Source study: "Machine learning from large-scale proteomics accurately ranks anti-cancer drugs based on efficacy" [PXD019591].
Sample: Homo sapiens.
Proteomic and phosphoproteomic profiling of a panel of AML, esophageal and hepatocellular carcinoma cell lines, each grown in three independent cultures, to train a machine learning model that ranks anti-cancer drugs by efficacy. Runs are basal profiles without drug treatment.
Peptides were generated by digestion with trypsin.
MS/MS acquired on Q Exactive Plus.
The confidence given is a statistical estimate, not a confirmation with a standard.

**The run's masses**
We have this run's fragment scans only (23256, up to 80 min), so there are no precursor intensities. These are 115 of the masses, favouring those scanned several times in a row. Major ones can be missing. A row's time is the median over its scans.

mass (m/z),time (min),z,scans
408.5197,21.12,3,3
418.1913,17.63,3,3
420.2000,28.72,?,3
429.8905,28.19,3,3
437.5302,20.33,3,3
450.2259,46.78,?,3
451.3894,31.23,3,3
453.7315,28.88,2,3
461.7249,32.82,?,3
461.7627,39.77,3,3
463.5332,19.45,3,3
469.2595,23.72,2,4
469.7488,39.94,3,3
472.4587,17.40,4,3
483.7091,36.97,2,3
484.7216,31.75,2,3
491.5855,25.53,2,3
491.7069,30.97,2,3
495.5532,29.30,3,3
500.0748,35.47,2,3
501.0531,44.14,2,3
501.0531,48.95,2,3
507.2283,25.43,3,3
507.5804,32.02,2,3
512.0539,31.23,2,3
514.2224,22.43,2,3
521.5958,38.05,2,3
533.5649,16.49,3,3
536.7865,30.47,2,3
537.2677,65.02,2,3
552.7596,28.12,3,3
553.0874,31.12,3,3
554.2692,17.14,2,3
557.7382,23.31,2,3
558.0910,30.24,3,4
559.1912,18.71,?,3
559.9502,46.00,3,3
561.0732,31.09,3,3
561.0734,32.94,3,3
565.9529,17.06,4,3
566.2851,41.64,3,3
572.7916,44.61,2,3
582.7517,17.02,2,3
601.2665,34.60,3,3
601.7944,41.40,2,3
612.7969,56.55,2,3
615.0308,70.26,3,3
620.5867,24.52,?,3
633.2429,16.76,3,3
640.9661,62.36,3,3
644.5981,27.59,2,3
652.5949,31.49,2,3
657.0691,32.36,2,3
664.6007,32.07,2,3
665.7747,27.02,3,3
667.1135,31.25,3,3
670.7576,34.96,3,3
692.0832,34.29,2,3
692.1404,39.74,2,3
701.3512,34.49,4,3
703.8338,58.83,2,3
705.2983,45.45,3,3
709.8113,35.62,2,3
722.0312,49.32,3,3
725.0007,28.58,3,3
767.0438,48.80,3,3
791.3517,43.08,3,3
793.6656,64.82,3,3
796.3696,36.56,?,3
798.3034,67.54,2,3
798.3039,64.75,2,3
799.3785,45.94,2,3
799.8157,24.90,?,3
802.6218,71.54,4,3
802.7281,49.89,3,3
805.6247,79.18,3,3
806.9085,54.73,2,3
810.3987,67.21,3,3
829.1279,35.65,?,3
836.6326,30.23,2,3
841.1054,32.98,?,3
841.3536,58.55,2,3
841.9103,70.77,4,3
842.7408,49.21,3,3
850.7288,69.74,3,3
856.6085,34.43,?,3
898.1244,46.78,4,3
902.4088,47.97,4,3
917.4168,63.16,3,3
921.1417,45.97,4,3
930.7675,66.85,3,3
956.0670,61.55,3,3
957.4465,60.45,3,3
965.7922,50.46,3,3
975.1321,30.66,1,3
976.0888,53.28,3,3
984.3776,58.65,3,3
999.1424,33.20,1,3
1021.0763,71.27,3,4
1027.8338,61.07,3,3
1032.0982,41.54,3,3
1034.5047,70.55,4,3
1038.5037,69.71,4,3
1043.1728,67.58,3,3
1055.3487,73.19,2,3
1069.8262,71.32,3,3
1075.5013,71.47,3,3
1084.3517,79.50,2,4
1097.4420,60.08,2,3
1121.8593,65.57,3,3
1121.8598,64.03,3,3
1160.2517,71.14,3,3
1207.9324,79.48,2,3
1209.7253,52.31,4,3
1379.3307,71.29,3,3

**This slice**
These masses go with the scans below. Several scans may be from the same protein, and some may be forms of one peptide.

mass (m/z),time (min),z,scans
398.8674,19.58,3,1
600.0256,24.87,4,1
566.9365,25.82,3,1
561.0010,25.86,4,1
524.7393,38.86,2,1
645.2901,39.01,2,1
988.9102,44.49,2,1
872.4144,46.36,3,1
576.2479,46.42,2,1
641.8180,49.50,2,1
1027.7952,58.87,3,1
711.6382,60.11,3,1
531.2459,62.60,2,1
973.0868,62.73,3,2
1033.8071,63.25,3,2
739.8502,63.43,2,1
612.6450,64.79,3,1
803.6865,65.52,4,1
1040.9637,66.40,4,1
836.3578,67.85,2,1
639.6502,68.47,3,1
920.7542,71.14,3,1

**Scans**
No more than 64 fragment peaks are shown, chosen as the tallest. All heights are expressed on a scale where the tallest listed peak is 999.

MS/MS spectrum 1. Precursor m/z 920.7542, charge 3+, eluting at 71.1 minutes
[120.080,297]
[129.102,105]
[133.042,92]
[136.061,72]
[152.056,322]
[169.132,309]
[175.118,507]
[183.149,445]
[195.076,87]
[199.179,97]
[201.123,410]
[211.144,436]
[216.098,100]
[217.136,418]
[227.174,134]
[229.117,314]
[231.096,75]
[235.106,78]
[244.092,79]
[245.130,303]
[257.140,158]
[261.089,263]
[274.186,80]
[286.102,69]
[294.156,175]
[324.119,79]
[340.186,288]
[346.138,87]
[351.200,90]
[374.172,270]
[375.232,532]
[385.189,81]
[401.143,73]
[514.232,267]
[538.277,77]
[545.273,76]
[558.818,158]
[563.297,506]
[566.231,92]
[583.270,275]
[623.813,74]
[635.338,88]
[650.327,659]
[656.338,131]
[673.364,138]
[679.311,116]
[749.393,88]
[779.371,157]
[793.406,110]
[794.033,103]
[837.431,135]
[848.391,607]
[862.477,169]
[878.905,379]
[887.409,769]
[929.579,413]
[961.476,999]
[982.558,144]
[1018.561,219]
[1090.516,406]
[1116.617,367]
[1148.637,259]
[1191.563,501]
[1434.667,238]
ID: IMEFSAPLPLENETEIS[+79.9663]ESGMTVR 0.99
From: Centrosomal protein of 170 kDa (CEP170, Q5SW79)
Matched peaks:
120.080  imm. F
175.118  y1
183.149  internal-PL-CO
201.123  internal-TV
211.144  internal-PL
216.098  internal-EN-CO
217.136  a2
231.096  internal-ET
235.106  internal-FS
244.092  internal-EN
245.130  b2
261.089  internal-ME
274.186  y2
340.186  internal-PLE
374.172  b3
375.232  y3
563.297  y5
583.270  internal-PLENE
650.327  y6
679.311  b6
779.371  y7
848.391  y8-H3PO4
887.409  y16-H3PO4^2
961.476  y9-H3PO4
1090.516  y10-H3PO4
1191.563  y11-H3PO4
1434.667  y13-H3PO4

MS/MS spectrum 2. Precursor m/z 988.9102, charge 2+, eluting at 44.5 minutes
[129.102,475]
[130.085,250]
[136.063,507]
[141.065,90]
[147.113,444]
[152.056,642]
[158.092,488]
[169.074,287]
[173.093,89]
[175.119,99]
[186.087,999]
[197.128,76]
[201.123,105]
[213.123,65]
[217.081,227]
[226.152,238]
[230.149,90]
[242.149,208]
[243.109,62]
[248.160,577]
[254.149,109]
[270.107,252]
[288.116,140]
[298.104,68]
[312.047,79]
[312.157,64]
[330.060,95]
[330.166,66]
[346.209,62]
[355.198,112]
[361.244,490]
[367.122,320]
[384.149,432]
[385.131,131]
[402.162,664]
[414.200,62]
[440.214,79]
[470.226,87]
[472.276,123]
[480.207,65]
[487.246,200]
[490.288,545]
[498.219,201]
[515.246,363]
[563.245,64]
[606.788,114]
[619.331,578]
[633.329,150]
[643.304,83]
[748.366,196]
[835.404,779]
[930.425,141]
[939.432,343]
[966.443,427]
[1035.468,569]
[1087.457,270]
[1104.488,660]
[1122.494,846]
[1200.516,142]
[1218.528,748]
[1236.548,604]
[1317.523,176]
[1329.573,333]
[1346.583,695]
ID: NATDLQNSS[+79.9663]MSEEELTK 0.85 or NATDLQNS[+79.9663]SMSEEELTK 0.15
The site of the modification is ambiguous.
From: Peroxisomal biogenesis factor 19 (PEX19, P40855)
Matched peaks, assuming the first:
129.102  y1-H2O
130.085  y1-NH3
147.113  y1
158.092  a2
173.093  internal-AT
186.087  b2
217.081  internal-TD
230.149  y2-H2O
242.149  internal-LQ
243.109  internal-QN
248.160  y2
270.107  b3-NH3
312.157  internal-TDL-H2O
330.166  internal-TDL
361.244  y3
384.149  b4-H2O
385.131  b4-NH3
402.162  b4
472.276  y4-H2O
490.288  y4
498.219  b5-NH3
515.246  b5
619.331  y5
643.304  b6
748.366  y6
835.404  y7
966.443  y8
1035.468  y9-H3PO4
1122.494  y10-H3PO4
1236.548  y11-H3PO4

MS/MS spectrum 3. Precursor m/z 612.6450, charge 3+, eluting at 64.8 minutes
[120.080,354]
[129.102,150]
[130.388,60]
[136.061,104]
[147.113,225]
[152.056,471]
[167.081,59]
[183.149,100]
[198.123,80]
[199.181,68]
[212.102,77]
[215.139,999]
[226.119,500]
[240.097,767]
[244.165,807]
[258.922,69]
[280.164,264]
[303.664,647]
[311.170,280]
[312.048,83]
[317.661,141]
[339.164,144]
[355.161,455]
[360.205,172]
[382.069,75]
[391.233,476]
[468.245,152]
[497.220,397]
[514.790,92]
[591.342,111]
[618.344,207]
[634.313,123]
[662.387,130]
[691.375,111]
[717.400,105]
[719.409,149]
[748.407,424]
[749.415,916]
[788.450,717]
ID: LEPQELS[+79.9663]PLSATVFPK 0.99
From: GON-4-like protein (GON4L, Q3T8J9) (or a close relative)
Matched peaks:
120.080  imm. F
129.102  y1-H2O
147.113  y1
198.123  internal-PQ-CO
215.139  a2
226.119  internal-PQ
244.165  y2
355.161  internal-EPQ
391.233  y3
468.245  b4
514.790  y10-H3PO4^2
662.387  y6
748.407  y14-H3PO4^2
749.415  y7

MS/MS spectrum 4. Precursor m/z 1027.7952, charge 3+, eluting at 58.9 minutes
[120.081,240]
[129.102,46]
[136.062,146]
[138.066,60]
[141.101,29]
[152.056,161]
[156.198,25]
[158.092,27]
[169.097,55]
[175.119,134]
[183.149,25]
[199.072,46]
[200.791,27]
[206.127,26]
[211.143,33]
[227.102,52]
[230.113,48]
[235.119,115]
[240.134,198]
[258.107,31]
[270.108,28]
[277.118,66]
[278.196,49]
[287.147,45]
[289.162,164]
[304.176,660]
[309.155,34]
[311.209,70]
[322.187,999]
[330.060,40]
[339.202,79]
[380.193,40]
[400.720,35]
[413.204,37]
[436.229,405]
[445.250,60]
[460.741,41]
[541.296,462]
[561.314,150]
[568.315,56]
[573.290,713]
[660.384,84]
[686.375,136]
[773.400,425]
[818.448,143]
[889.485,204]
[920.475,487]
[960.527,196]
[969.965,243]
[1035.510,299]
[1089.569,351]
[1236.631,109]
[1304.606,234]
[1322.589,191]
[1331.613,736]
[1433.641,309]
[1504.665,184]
ID: ALHPAAVSAAAEFENAES[+79.9663]EADFSIHFNR 0.99
From: Centrosomal protein of 170 kDa (CEP170, Q5SW79) (or a close relative)
Matched peaks:
120.081  imm. F
141.101  internal-PA-CO
158.092  y1-NH3
169.097  internal-PA
175.119  y1
230.113  internal-SAA
235.119  internal-HP
240.134  internal-PAA
277.118  internal-EF
287.147  y4^2
289.162  y2
304.176  b3-H2O
322.187  b3
339.202  internal-PAAV
400.720  b9-H2O^2
436.229  y3
445.250  b10^2
460.741  y7^2
561.314  b6
573.290  y4
660.384  b7
686.375  y5
773.400  y6
818.448  b9
889.485  b10
920.475  y7
960.527  b11
1035.510  y8
1089.569  b12
1236.631  b13
1304.606  y11-H3PO4
1331.613  y25-H3PO4^2
1433.641  y12-H3PO4
1504.665  y13-H3PO4

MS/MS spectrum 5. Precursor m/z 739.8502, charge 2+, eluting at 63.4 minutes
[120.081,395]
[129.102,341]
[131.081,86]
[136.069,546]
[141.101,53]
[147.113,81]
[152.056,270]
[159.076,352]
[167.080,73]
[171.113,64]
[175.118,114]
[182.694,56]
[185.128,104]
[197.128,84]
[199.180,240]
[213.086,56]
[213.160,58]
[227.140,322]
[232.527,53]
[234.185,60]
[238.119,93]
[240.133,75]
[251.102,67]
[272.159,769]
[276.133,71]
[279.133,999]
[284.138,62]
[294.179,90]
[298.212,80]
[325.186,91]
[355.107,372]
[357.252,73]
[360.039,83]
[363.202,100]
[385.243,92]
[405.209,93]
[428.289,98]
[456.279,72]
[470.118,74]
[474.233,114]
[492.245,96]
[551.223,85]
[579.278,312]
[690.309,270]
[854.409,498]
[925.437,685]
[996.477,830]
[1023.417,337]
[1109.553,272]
ID: SALLAAFQSES[+79.9663]FK 0.85 or SALLAAFQS[+79.9663]ESFK 0.15
The site of the modification is ambiguous.
From: Protein DOP1B (DOP1B, Q9Y3R5)
Matched peaks, assuming the first:
120.081  imm. F
129.102  y1-H2O
131.081  a2
147.113  y1
159.076  b2
185.128  internal-AL
272.159  b3
276.133  internal-FQ
294.179  y2
298.212  internal-ALL
363.202  y3-H3PO4
385.243  b4
456.279  b5
492.245  y4-H3PO4
579.278  y5-H3PO4
854.409  y7-H3PO4
925.437  y8-H3PO4
996.477  y9-H3PO4
1023.417  y8
1109.553  y10-H3PO4

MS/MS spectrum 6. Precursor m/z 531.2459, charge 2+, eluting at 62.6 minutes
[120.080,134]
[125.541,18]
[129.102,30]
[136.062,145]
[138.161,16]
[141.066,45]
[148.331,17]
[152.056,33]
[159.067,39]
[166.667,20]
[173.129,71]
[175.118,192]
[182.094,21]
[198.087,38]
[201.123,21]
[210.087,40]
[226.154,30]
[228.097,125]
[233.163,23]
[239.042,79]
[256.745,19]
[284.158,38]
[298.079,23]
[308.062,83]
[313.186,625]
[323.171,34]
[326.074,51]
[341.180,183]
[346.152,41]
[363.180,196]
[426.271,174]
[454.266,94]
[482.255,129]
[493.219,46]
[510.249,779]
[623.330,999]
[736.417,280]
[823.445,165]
ID: S[+79.9663]ASLLFGMR 0.99
From: Amyloid beta precursor protein binding family B member 1 (APBB1, O00213)
Matched peaks:
120.080  imm. F
141.066  b2-H3PO4
173.129  internal-SL-CO
175.118  y1
201.123  internal-SL
228.097  b3-H3PO4
239.042  b2
298.079  a3
308.062  b3-H2O
326.074  b3
341.180  b4-H3PO4
346.152  y3-NH3
363.180  y3
454.266  b5-H3PO4
482.255  precursor-H3PO4^2
493.219  y4-NH3
510.249  y4
623.330  y5
736.417  y6
823.445  y7

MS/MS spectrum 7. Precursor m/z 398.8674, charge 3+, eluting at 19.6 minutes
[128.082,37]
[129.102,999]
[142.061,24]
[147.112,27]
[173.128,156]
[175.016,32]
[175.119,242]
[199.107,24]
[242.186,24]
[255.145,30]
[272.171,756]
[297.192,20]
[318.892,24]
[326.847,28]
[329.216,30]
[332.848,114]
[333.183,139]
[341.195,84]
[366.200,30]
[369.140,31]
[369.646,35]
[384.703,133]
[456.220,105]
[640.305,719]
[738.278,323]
ID: KSIKPSDS[+79.9663]PR 0.98
From: Zinc finger protein 592 (ZNF592, Q92610)
Matched peaks:
175.119  y1
199.107  b2-NH3
242.186  internal-IK
255.145  y2-NH3
272.171  y2
329.216  b3
341.195  y3-H3PO4
369.646  y6^2
384.703  y7-H3PO4^2
456.220  y4-H3PO4
640.305  y6-H3PO4
738.278  y6

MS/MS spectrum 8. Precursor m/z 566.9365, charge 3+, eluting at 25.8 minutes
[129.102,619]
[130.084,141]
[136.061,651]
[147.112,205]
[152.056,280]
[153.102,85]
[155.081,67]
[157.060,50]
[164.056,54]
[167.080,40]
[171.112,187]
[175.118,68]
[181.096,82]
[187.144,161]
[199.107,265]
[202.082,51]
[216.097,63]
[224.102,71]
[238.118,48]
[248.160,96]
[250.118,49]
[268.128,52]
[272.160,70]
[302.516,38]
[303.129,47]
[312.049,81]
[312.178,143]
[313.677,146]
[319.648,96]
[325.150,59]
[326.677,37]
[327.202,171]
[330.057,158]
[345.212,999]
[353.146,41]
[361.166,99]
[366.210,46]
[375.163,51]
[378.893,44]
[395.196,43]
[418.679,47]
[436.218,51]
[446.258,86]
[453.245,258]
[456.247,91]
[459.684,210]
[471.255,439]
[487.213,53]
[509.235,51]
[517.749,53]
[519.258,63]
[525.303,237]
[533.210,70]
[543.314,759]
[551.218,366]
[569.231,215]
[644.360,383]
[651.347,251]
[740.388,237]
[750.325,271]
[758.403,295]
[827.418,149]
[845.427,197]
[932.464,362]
ID: KSVSS[+79.9663]PTSSNTPTPTK 0.60 or KSVS[+79.9663]SPTSSNTPTPTK 0.20 or KS[+79.9663]VSSPTSSNTPTPTK 0.15
The site of the modification is ambiguous.
From: Cytospin-B (SPECC1, Q5M775)
Matched peaks, assuming the first:
129.102  y1-H2O
130.084  y1-NH3
147.112  y1
199.107  b2-NH3
202.082  internal-SN
216.097  internal-NT
248.160  y2
272.160  y5^2
303.129  internal-SNT
313.677  y6-H2O^2
327.202  y3-H2O
345.212  y3
375.163  b7-H2O^2
418.679  b8-H2O^2
446.258  y4
471.255  b5-H3PO4
487.213  internal-PTSSN
525.303  y5-H2O
543.314  y5
551.218  b5-H2O
569.231  b5
644.360  y6
740.388  y7-H2O
758.403  y7
827.418  y8-H2O
845.427  y8
932.464  y9

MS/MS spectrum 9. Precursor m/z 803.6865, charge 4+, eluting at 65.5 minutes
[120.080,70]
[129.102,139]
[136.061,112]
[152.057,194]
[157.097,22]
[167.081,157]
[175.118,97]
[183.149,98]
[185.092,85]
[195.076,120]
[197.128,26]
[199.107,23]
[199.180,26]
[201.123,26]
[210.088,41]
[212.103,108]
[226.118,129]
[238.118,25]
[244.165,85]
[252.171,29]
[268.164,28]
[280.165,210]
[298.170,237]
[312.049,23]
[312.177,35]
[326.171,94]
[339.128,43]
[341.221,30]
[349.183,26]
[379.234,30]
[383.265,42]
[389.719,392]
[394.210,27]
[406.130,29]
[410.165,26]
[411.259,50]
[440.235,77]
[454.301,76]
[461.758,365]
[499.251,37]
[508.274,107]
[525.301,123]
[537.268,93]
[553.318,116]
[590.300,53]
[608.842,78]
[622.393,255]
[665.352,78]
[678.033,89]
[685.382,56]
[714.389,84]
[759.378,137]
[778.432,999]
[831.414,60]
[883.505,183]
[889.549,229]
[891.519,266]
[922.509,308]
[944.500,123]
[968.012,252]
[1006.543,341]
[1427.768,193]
ID: PSLLNPTGSILVSS[+79.9663]PLKPNPLDLPQLQHR 0.50 or PSLLNPTGS[+79.9663]ILVSSPLKPNPLDLPQLQHR 0.15 or PSLLNPTGSILVS[+79.9663]SPLKPNPLDLPQLQHR 0.15 or PSLLNPT[+79.9663]GSILVSSPLKPNPLDLPQLQHR 0.05
The site of the modification is ambiguous.
From: Nuclear receptor corepressor 1 (NCOR1, O75376)
Matched peaks, assuming the first:
157.097  a2
167.081  b2-H2O
175.118  y1
185.092  b2
199.107  internal-PT
201.123  internal-SL
212.103  internal-NP
226.118  internal-PQ
280.165  b3-H2O
312.177  y2
326.171  internal-PLD
383.265  a4
389.719  y6^2
411.259  b4
440.235  y3
508.274  b5-NH3
525.301  b5
537.268  internal-PNPLD
553.318  y4
608.842  y10^2
714.389  y12^2
778.432  y6
883.505  y15^2
891.519  y7
1006.543  y8
1427.768  y12

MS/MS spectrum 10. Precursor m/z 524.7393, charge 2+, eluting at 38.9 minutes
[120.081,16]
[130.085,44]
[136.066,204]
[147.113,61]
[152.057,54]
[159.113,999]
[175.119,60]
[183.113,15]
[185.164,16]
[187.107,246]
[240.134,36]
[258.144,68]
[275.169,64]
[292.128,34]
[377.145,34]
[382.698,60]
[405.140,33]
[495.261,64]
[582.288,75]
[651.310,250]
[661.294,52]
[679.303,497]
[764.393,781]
ID: SVLS[+79.9663]SGYQK 0.98
From: Torsin-1A-interacting protein 1 (TOR1AIP1, Q5JTV8)
Matched peaks:
130.085  y1-NH3
147.113  y1
159.113  a2
187.107  b2
258.144  y2-NH3
275.169  y2
292.128  internal-YQ
382.698  y7-H3PO4^2
495.261  y4
582.288  y5
651.310  y6-H3PO4
764.393  y7-H3PO4

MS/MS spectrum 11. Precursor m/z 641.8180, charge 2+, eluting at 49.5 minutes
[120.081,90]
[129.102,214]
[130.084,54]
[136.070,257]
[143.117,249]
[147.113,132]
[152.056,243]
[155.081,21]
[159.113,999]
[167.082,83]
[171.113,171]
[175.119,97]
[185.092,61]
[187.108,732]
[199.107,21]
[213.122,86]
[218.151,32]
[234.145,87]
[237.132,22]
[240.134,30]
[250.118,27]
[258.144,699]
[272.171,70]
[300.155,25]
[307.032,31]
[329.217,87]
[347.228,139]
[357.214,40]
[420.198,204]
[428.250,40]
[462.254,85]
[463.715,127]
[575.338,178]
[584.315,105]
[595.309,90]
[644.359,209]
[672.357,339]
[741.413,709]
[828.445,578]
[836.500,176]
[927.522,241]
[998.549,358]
ID: SVAVSPS[+79.9663]LDLSK 0.98
From: Filamin-A (FLNA, P21333)
Matched peaks:
129.102  y1-H2O
130.084  y1-NH3
143.117  internal-VA-CO
147.113  y1
159.113  a2
167.082  internal-SP-H2O
171.113  internal-VA
185.092  internal-SP
187.108  b2
234.145  y2
240.134  b3-H2O
258.144  b3
329.217  y3-H2O
347.228  y3
357.214  b4
420.198  y7^2
462.254  y4
463.715  y8^2
575.338  y5
644.359  y6-H3PO4
741.413  y7-H3PO4
828.445  y8-H3PO4
927.522  y9-H3PO4
998.549  y10-H3PO4

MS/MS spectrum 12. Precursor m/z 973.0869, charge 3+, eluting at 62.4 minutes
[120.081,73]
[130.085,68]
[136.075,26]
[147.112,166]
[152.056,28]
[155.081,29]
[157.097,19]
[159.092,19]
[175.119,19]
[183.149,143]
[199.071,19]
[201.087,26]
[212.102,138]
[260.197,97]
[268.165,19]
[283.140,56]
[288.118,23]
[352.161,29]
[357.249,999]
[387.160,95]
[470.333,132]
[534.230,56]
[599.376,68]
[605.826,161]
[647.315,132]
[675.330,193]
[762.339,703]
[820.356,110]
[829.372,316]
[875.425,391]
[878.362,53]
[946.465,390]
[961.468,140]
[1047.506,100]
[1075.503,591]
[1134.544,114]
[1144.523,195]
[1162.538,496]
ID: RDDFLDLAESPNAS[+79.9663]DTEC[+57.0215]SDEIPLK 0.70 or RDDFLDLAESPNASDT[+79.9663]EC[+57.0215]SDEIPLK 0.25
The site of the modification is ambiguous.
From: GRAM domain-containing protein 4 (GRAMD4, Q6IC98)
Matched peaks, assuming the first:
120.081  imm. F
130.085  y1-NH3
147.112  y1
201.087  internal-AE
212.102  internal-PN
260.197  y2
283.140  internal-PNA
288.118  internal-AES
357.249  y3
387.160  b3
470.333  y4
534.230  b4
599.376  y5
647.315  b5
762.339  b6
829.372  y15-H3PO4^2
875.425  b7
878.362  y15^2
946.465  b8
961.468  y8
1047.506  a9
1075.503  b9
1134.544  a10
1144.523  b10-H2O
1162.538  b10

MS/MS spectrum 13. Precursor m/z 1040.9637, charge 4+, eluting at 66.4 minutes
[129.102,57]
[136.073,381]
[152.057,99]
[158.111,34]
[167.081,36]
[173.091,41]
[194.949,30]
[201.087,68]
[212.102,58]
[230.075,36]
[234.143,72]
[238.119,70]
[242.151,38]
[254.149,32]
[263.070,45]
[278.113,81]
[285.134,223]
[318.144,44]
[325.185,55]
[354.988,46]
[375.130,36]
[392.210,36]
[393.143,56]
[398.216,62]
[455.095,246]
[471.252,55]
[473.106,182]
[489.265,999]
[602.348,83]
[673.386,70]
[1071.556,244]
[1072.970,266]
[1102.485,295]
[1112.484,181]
ID: FHINWEDNTEKLEDAESS[+79.9663]NPNLQSLLS[+79.9663]TDALPSASK 0.15 or FHINWEDNTEKLEDAES[+79.9663]SNPNLQSLLS[+79.9663]TDALPSASK 0.10 or FHINWEDNTEKLEDAESSNPNLQS[+79.9663]LLS[+79.9663]TDALPSASK 0.10 or FHINWEDNT[+79.9663]EKLEDAESSNPNLQSLLS[+79.9663]TDALPSASK 0.05 or anything else 0.60
The site of the modification is ambiguous.
From: Histone chaperone ASF1A (ASF1A, Q9Y294), if the peptide is right
Matched peaks, assuming the first:
129.102  y1-H2O
173.091  internal-AE-CO
201.087  internal-AE
212.102  internal-NP
230.075  internal-DN
234.143  y2
285.134  b2
325.185  internal-PNL
392.210  y4
398.216  b3
471.252  y5-H2O
489.265  y5
602.348  y6
673.386  y7
1071.556  y11-H3PO4

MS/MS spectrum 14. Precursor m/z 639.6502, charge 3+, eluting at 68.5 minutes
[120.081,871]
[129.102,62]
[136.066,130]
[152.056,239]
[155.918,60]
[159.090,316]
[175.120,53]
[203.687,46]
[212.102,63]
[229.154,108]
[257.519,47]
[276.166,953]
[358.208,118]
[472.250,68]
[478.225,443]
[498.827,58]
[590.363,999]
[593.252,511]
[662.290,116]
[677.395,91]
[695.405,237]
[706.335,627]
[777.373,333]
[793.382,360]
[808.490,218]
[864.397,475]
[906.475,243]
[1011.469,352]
ID: KS[+79.9663]PLSSILFSALDSDTR 0.85 or KSPLS[+79.9663]SILFSALDSDTR 0.10
The site of the modification is ambiguous.
From: KAT8 regulatory NSL complex subunit 1 (KANSL1, Q7Z3B3)
Matched peaks, assuming the first:
120.081  imm. F
175.120  y1
276.166  y2
478.225  y4
593.252  y5
662.290  b6-H2O
695.405  b7-H3PO4
706.335  y6
777.373  y7
793.382  b7
808.490  b8-H3PO4
864.397  y8
906.475  b8
1011.469  y9

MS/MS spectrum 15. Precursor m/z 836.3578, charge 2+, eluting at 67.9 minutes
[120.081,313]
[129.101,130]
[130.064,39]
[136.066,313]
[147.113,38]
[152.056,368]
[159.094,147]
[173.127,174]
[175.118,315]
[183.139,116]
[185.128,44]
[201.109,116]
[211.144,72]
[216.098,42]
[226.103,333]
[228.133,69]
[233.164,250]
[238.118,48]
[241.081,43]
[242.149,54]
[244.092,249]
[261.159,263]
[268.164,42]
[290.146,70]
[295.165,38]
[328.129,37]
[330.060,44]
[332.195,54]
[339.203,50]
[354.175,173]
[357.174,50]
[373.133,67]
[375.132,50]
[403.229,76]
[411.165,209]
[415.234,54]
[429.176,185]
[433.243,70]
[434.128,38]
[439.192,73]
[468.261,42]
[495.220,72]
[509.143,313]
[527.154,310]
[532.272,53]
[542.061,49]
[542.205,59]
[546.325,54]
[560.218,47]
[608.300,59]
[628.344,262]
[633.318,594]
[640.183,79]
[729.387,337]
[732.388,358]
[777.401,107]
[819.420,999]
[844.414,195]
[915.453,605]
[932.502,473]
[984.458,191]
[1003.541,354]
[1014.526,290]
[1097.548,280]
ID: [-17.0265]-QS[+79.9663]FTMVADTPENLR 0.60 or [-17.0265]-QSFT[+79.9663]MVADTPENLR 0.40
The site of the modification is ambiguous.
From: LIM and SH3 domain protein 1 (LASP1, Q14847)
Matched peaks, assuming the first:
120.081  imm. F
175.118  y1
328.129  b3-H3PO4
357.174  internal-ENL
429.176  b4-H3PO4
509.143  b4-H2O
527.154  b4
560.218  b5-H3PO4
628.344  y5
640.183  b5-H2O
729.387  y6
844.414  y7
915.453  y8
1014.526  y9

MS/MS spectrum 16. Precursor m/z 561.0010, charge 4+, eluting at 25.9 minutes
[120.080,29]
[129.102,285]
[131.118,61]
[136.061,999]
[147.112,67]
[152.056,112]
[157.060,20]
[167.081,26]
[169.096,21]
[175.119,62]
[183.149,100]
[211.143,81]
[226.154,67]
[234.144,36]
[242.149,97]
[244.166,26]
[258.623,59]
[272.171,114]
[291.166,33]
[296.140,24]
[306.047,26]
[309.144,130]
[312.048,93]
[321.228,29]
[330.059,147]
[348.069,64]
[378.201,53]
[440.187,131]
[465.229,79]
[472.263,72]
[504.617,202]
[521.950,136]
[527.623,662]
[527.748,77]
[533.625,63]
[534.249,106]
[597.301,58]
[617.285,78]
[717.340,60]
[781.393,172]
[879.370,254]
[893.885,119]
ID: KPLTTSGFHHSEEGTS[+79.9663]SSGSK 0.35 or KPLTTSGFHHS[+79.9663]EEGTSSSGSK 0.20 or KPLTTS[+79.9663]GFHHSEEGTSSSGSK 0.10 or KPLT[+79.9663]TSGFHHSEEGTSSSGSK 0.05 or anything else 0.30
The site of the modification is ambiguous.
From: Centrosomal protein of 170 kDa (CEP170, Q5SW79), if the peptide is right
Matched peaks, assuming the first:
120.080  imm. F
129.102  y1-H2O
147.112  y1
226.154  b2
234.144  y2
291.166  y3
321.228  b3-H2O
378.201  y4
465.229  y5
534.249  y6-H3PO4
597.301  b11^2
717.340  b13-H2O^2

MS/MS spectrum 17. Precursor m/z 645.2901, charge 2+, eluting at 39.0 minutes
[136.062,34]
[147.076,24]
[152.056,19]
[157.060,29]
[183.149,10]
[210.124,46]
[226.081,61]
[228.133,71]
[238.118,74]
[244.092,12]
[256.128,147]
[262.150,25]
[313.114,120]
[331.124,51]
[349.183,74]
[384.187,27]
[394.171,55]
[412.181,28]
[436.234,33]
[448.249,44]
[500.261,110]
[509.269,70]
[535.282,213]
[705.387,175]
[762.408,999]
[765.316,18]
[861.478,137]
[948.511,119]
ID: SSS[+79.9663]SVGGLSVSSR 0.50 or SS[+79.9663]SSVGGLSVSSR 0.25 or S[+79.9663]SSSVGGLSVSSR 0.20
The site of the modification is ambiguous.
From: Dedicator of cytokinesis protein 2 (DOCK2, Q92608)
Matched peaks, assuming the first:
147.076  a2
157.060  b2-H2O
228.133  internal-GGL
244.092  b3-H3PO4
262.150  y2
331.124  b4-H3PO4
349.183  y3
448.249  y4
509.269  y11-H3PO4^2
535.282  y5
705.387  y7
762.408  y8
861.478  y9
948.511  y10

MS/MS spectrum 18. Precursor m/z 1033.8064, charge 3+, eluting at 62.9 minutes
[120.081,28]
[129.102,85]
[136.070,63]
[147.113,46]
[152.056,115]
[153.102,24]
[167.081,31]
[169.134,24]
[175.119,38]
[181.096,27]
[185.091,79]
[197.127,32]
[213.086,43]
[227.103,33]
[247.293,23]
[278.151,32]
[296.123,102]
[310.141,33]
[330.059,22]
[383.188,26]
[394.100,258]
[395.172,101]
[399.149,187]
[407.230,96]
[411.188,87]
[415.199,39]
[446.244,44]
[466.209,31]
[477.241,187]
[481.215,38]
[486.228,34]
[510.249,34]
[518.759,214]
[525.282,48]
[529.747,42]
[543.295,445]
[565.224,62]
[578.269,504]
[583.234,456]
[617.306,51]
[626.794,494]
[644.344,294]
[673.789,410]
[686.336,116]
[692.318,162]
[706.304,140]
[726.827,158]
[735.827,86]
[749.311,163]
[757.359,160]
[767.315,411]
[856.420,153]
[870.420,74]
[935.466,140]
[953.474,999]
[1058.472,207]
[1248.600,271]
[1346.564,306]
ID: PSPEGDPSPPPPPMSALVPDT[+79.9663]PPDTPPAMK 0.90
From: MAP7 domain-containing protein 1 (MAP7D1, Q3KQU3)
Matched peaks:
129.102  y1-H2O
147.113  y1
167.081  b2-H2O
169.134  internal-VP-CO
185.091  b2
197.127  internal-VP
213.086  internal-DP
227.103  internal-PE
278.151  y2
310.141  internal-PPD
394.100  internal-PDT[+79.9663]
399.149  internal-PEGD
411.188  b4
446.244  y4
477.241  y9^2
518.759  y10-H3PO4^2
543.295  y5
565.224  b6-H2O
583.234  b6
617.306  internal-PPPPPM
644.344  y6
673.789  y12^2
749.311  b8-H2O
767.315  b8
856.420  y8
935.466  y9-H2O
953.474  y9
1058.472  b11
1248.600  y12-H3PO4
1346.564  y12

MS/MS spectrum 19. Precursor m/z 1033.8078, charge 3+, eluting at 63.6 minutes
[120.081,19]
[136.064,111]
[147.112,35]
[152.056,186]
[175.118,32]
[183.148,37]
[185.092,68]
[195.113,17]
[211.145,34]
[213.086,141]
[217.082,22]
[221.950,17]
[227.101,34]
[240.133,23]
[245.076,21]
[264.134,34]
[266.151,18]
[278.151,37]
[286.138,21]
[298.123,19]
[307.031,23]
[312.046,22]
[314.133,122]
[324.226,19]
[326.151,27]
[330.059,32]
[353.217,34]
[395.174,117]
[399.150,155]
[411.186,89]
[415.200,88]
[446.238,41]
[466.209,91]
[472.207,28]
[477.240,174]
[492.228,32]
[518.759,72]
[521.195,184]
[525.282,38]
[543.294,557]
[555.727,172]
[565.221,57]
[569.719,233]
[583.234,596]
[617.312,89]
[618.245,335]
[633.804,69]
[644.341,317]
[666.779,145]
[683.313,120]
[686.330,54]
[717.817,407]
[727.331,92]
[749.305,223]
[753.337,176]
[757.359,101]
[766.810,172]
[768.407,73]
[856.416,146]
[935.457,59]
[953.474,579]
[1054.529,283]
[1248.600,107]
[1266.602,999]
Same precursor as scan 18. A modification may sit on another residue here, which would move the fragments between the two sites. Recurring here: that scan's y1, y2, y4, y5, y6, y8, y9 and y9^2.
ID: PSPEGDPS[+79.9663]PPPPPMSALVPDTPPDTPPAMK 0.90
From: MAP7 domain-containing protein 1 (MAP7D1, Q3KQU3)
Matched peaks:
147.112  y1
185.092  b2
195.113  internal-PP
213.086  internal-DP
217.082  internal-DT
227.101  internal-PE
264.134  b3-H2O
266.151  internal-PPA
278.151  y2
314.133  internal-SPE
326.151  internal-PPM
399.150  internal-PEGD
411.186  b4
446.238  y4
477.240  y9^2
518.759  y10-H2O^2
543.294  y5
565.221  b6-H2O
583.234  b6
617.312  internal-PPPPPM
633.804  y12^2
644.341  y6
749.305  b8-H3PO4
856.416  y8
935.457  y9-H2O
953.474  y9
1054.529  y10
1248.600  y12-H2O
1266.602  y12

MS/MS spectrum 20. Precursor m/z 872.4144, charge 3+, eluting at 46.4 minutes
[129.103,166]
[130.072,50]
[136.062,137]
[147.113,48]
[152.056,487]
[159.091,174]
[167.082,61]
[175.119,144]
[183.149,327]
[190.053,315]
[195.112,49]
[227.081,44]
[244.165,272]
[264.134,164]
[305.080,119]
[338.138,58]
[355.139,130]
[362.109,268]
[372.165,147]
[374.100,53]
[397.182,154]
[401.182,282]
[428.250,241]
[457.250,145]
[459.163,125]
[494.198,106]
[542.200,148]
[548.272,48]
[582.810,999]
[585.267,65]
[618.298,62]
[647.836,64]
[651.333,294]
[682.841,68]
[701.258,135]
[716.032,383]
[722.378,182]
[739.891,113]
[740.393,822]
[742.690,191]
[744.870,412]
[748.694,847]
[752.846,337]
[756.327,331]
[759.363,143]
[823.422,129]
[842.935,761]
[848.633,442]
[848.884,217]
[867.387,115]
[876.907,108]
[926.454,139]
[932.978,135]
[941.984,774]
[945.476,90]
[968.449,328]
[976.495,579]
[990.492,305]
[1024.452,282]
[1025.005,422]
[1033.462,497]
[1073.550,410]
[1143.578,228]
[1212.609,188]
ID: WGQPPS[+79.9663]PTPVPRPPDADPNTPSPK 0.80 or WGQPPSPT[+79.9663]PVPRPPDADPNTPSPK 0.15
The site of the modification is ambiguous.
From: Chromodomain-helicase-DNA-binding protein 4 (CHD4, Q14839)
Matched peaks, assuming the first:
129.103  y1-H2O
147.113  y1
159.091  imm. W
244.165  y2
355.139  b3-NH3
362.109  internal-PPS[+79.9663]
372.165  b3
428.250  y4
459.163  internal-PPS[+79.9663]P
618.298  y12^2
722.378  y7-H2O
740.393  y7
744.870  y14^2
748.694  y21^3
842.935  y16^2
926.454  y9
932.978  y18-H2O^2
941.984  y18^2
976.495  y19-H3PO4^2
1024.452  y10-NH3
1073.550  y21-H3PO4^2

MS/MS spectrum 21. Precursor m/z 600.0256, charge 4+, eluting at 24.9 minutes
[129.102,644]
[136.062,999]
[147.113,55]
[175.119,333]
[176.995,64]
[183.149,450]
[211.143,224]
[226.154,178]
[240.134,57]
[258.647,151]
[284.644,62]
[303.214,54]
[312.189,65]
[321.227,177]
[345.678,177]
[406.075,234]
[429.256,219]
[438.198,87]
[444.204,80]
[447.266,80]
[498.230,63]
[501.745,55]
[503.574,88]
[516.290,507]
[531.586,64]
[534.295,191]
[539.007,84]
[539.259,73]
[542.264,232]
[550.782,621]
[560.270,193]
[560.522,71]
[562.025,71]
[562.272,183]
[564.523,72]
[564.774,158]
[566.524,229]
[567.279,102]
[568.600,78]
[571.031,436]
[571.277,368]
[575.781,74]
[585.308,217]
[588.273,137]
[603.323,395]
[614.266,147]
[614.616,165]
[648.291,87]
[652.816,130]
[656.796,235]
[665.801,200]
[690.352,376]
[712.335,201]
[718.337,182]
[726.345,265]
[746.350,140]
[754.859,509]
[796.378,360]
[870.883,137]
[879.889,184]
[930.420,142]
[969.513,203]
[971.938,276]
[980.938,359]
ID: KPLTTSGFHHSEEGTSSSGS[+79.9663]KR 0.60 or KPLTTSGFHHSEEGTSSS[+79.9663]GSKR 0.30
The site of the modification is ambiguous.
From: Centrosomal protein of 170 kDa (CEP170, Q5SW79)
Matched peaks, assuming the first:
175.119  y1
226.154  b2
258.647  y5-H3PO4^2
303.214  y2
312.189  internal-PLT
321.227  b3-H2O
345.678  y7-H3PO4^2
429.256  y4-H3PO4
503.574  b14^3
516.290  y5-H3PO4
603.323  y6-H3PO4
614.266  y5
652.816  b12-H2O^2
665.801  y13-H3PO4^2
690.352  y7-H3PO4
726.345  b13^2
746.350  b14-NH3^2
754.859  b14^2
796.378  b15-H2O^2
879.889  y17-H3PO4^2
930.420  y18-H3PO4^2
969.513  b9
980.938  y19-H3PO4^2

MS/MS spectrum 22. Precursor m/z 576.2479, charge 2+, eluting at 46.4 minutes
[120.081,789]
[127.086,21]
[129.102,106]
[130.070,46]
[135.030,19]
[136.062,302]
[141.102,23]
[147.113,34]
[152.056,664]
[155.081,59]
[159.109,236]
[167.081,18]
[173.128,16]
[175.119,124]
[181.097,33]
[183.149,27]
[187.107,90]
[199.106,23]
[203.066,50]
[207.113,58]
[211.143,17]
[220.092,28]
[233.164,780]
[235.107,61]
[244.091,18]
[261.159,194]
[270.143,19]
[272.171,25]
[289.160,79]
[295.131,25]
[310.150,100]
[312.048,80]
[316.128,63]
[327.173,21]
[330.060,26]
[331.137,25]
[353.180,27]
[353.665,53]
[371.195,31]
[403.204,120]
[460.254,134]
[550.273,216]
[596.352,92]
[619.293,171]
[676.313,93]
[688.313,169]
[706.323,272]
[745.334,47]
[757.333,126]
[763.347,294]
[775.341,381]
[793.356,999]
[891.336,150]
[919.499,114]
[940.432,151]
ID: LFSSS[+79.9663]FNGGR 0.95
From: E3 ubiquitin-protein ligase RNF10 (RNF10, Q8N5U6)
Matched peaks:
120.081  imm. F
175.119  y1
207.113  internal-FS-CO
233.164  a2
235.107  internal-FS
261.159  b2
289.160  y3
310.150  y6-H3PO4^2
353.665  y7-H3PO4^2
403.204  y4
550.273  y5
619.293  y6-H3PO4
706.323  y7-H3PO4
793.356  y8-H3PO4
891.336  y8
940.432  y9-H3PO4

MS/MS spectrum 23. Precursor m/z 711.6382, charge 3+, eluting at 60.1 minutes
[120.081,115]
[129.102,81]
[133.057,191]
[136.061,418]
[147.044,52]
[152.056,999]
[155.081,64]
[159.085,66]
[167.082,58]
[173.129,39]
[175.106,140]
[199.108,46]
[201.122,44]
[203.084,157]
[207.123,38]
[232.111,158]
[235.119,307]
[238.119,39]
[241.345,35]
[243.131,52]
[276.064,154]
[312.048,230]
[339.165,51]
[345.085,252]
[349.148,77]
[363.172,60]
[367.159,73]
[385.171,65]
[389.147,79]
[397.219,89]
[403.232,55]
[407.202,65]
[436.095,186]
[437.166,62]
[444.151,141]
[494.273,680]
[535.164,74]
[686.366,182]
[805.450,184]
ID: DC[+57.0215]C[+57.0215]VEPGTELS[+79.9663]PTLPHQL 0.85 or anything else 0.15
From: Calcium/calmodulin-dependent protein kinase type 1 (CAMK1, Q14012)
Matched peaks:
243.131  y2-NH3
276.064  b2
385.171  internal-EPGT
389.147  internal-C[+57.0215]VE
397.219  y3
403.232  y7^2
436.095  b3
494.273  y4
535.164  b4
686.366  y13-H3PO4^2
805.450  y7

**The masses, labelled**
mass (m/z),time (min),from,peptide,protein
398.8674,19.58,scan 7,KSIKPSDS[+79.9663]PR,ZNF592
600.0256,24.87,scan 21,KPLTTSGFHHSEEGTSSSGS[+79.9663]KR (site uncertain),CEP170
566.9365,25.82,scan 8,KSVSS[+79.9663]PTSSNTPTPTK (site uncertain),SPECC1
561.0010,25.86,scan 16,KPLTTSGFHHSEEGTS[+79.9663]SSGSK (only a guess),"CEP170, if the peptide is right"
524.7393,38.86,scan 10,SVLS[+79.9663]SGYQK,TOR1AIP1
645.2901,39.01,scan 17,SSS[+79.9663]SVGGLSVSSR (site uncertain),DOCK2
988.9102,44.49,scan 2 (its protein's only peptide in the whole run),NATDLQNSS[+79.9663]MSEEELTK (site uncertain),PEX19 (rests on one peptide)
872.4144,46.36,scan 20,WGQPPS[+79.9663]PTPVPRPPDADPNTPSPK (site uncertain),CHD4
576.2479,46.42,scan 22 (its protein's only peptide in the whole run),LFSSS[+79.9663]FNGGR,RNF10 (rests on one peptide)
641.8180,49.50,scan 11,SVAVSPS[+79.9663]LDLSK,FLNA
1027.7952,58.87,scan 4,ALHPAAVSAAAEFENAES[+79.9663]EADFSIHFNR,CEP170 (or a close relative)
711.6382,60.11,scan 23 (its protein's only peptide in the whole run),DC[+57.0215]C[+57.0215]VEPGTELS[+79.9663]PTLPHQL,CAMK1 (rests on one peptide)
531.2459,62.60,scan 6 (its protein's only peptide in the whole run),S[+79.9663]ASLLFGMR,APBB1 (rests on one peptide)
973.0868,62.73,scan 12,RDDFLDLAESPNAS[+79.9663]DTEC[+57.0215]SDEIPLK (site uncertain),GRAMD4
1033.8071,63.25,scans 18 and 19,PSPEGDPSPPPPPMSALVPDT[+79.9663]PPDTPPAMK,MAP7D1
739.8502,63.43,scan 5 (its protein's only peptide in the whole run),SALLAAFQSES[+79.9663]FK (site uncertain),DOP1B (rests on one peptide)
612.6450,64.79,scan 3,LEPQELS[+79.9663]PLSATVFPK,GON4L (or a close relative)
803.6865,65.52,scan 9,PSLLNPTGSILVSS[+79.9663]PLKPNPLDLPQLQHR (site uncertain),NCOR1
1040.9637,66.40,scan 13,FHINWEDNTEKLEDAESS[+79.9663]NPNLQSLLS[+79.9663]TDALPSASK (only a guess),"ASF1A, if the peptide is right"
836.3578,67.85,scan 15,[-17.0265]-QS[+79.9663]FTMVADTPENLR (site uncertain),LASP1
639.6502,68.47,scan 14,KS[+79.9663]PLSSILFSALDSDTR (site uncertain),KANSL1
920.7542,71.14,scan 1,IMEFSAPLPLENETEIS[+79.9663]ESGMTVR,CEP170

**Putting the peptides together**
- Scans 1, 4 and 21: 3 peptides of Centrosomal protein of 170 kDa (CEP170, Q5SW79). These scans cover residues 561-582, 603-626 and 1543-1570 of its 1584 residues. 1 of the peptides could also come from a close relative. Scan 16 may belong here too.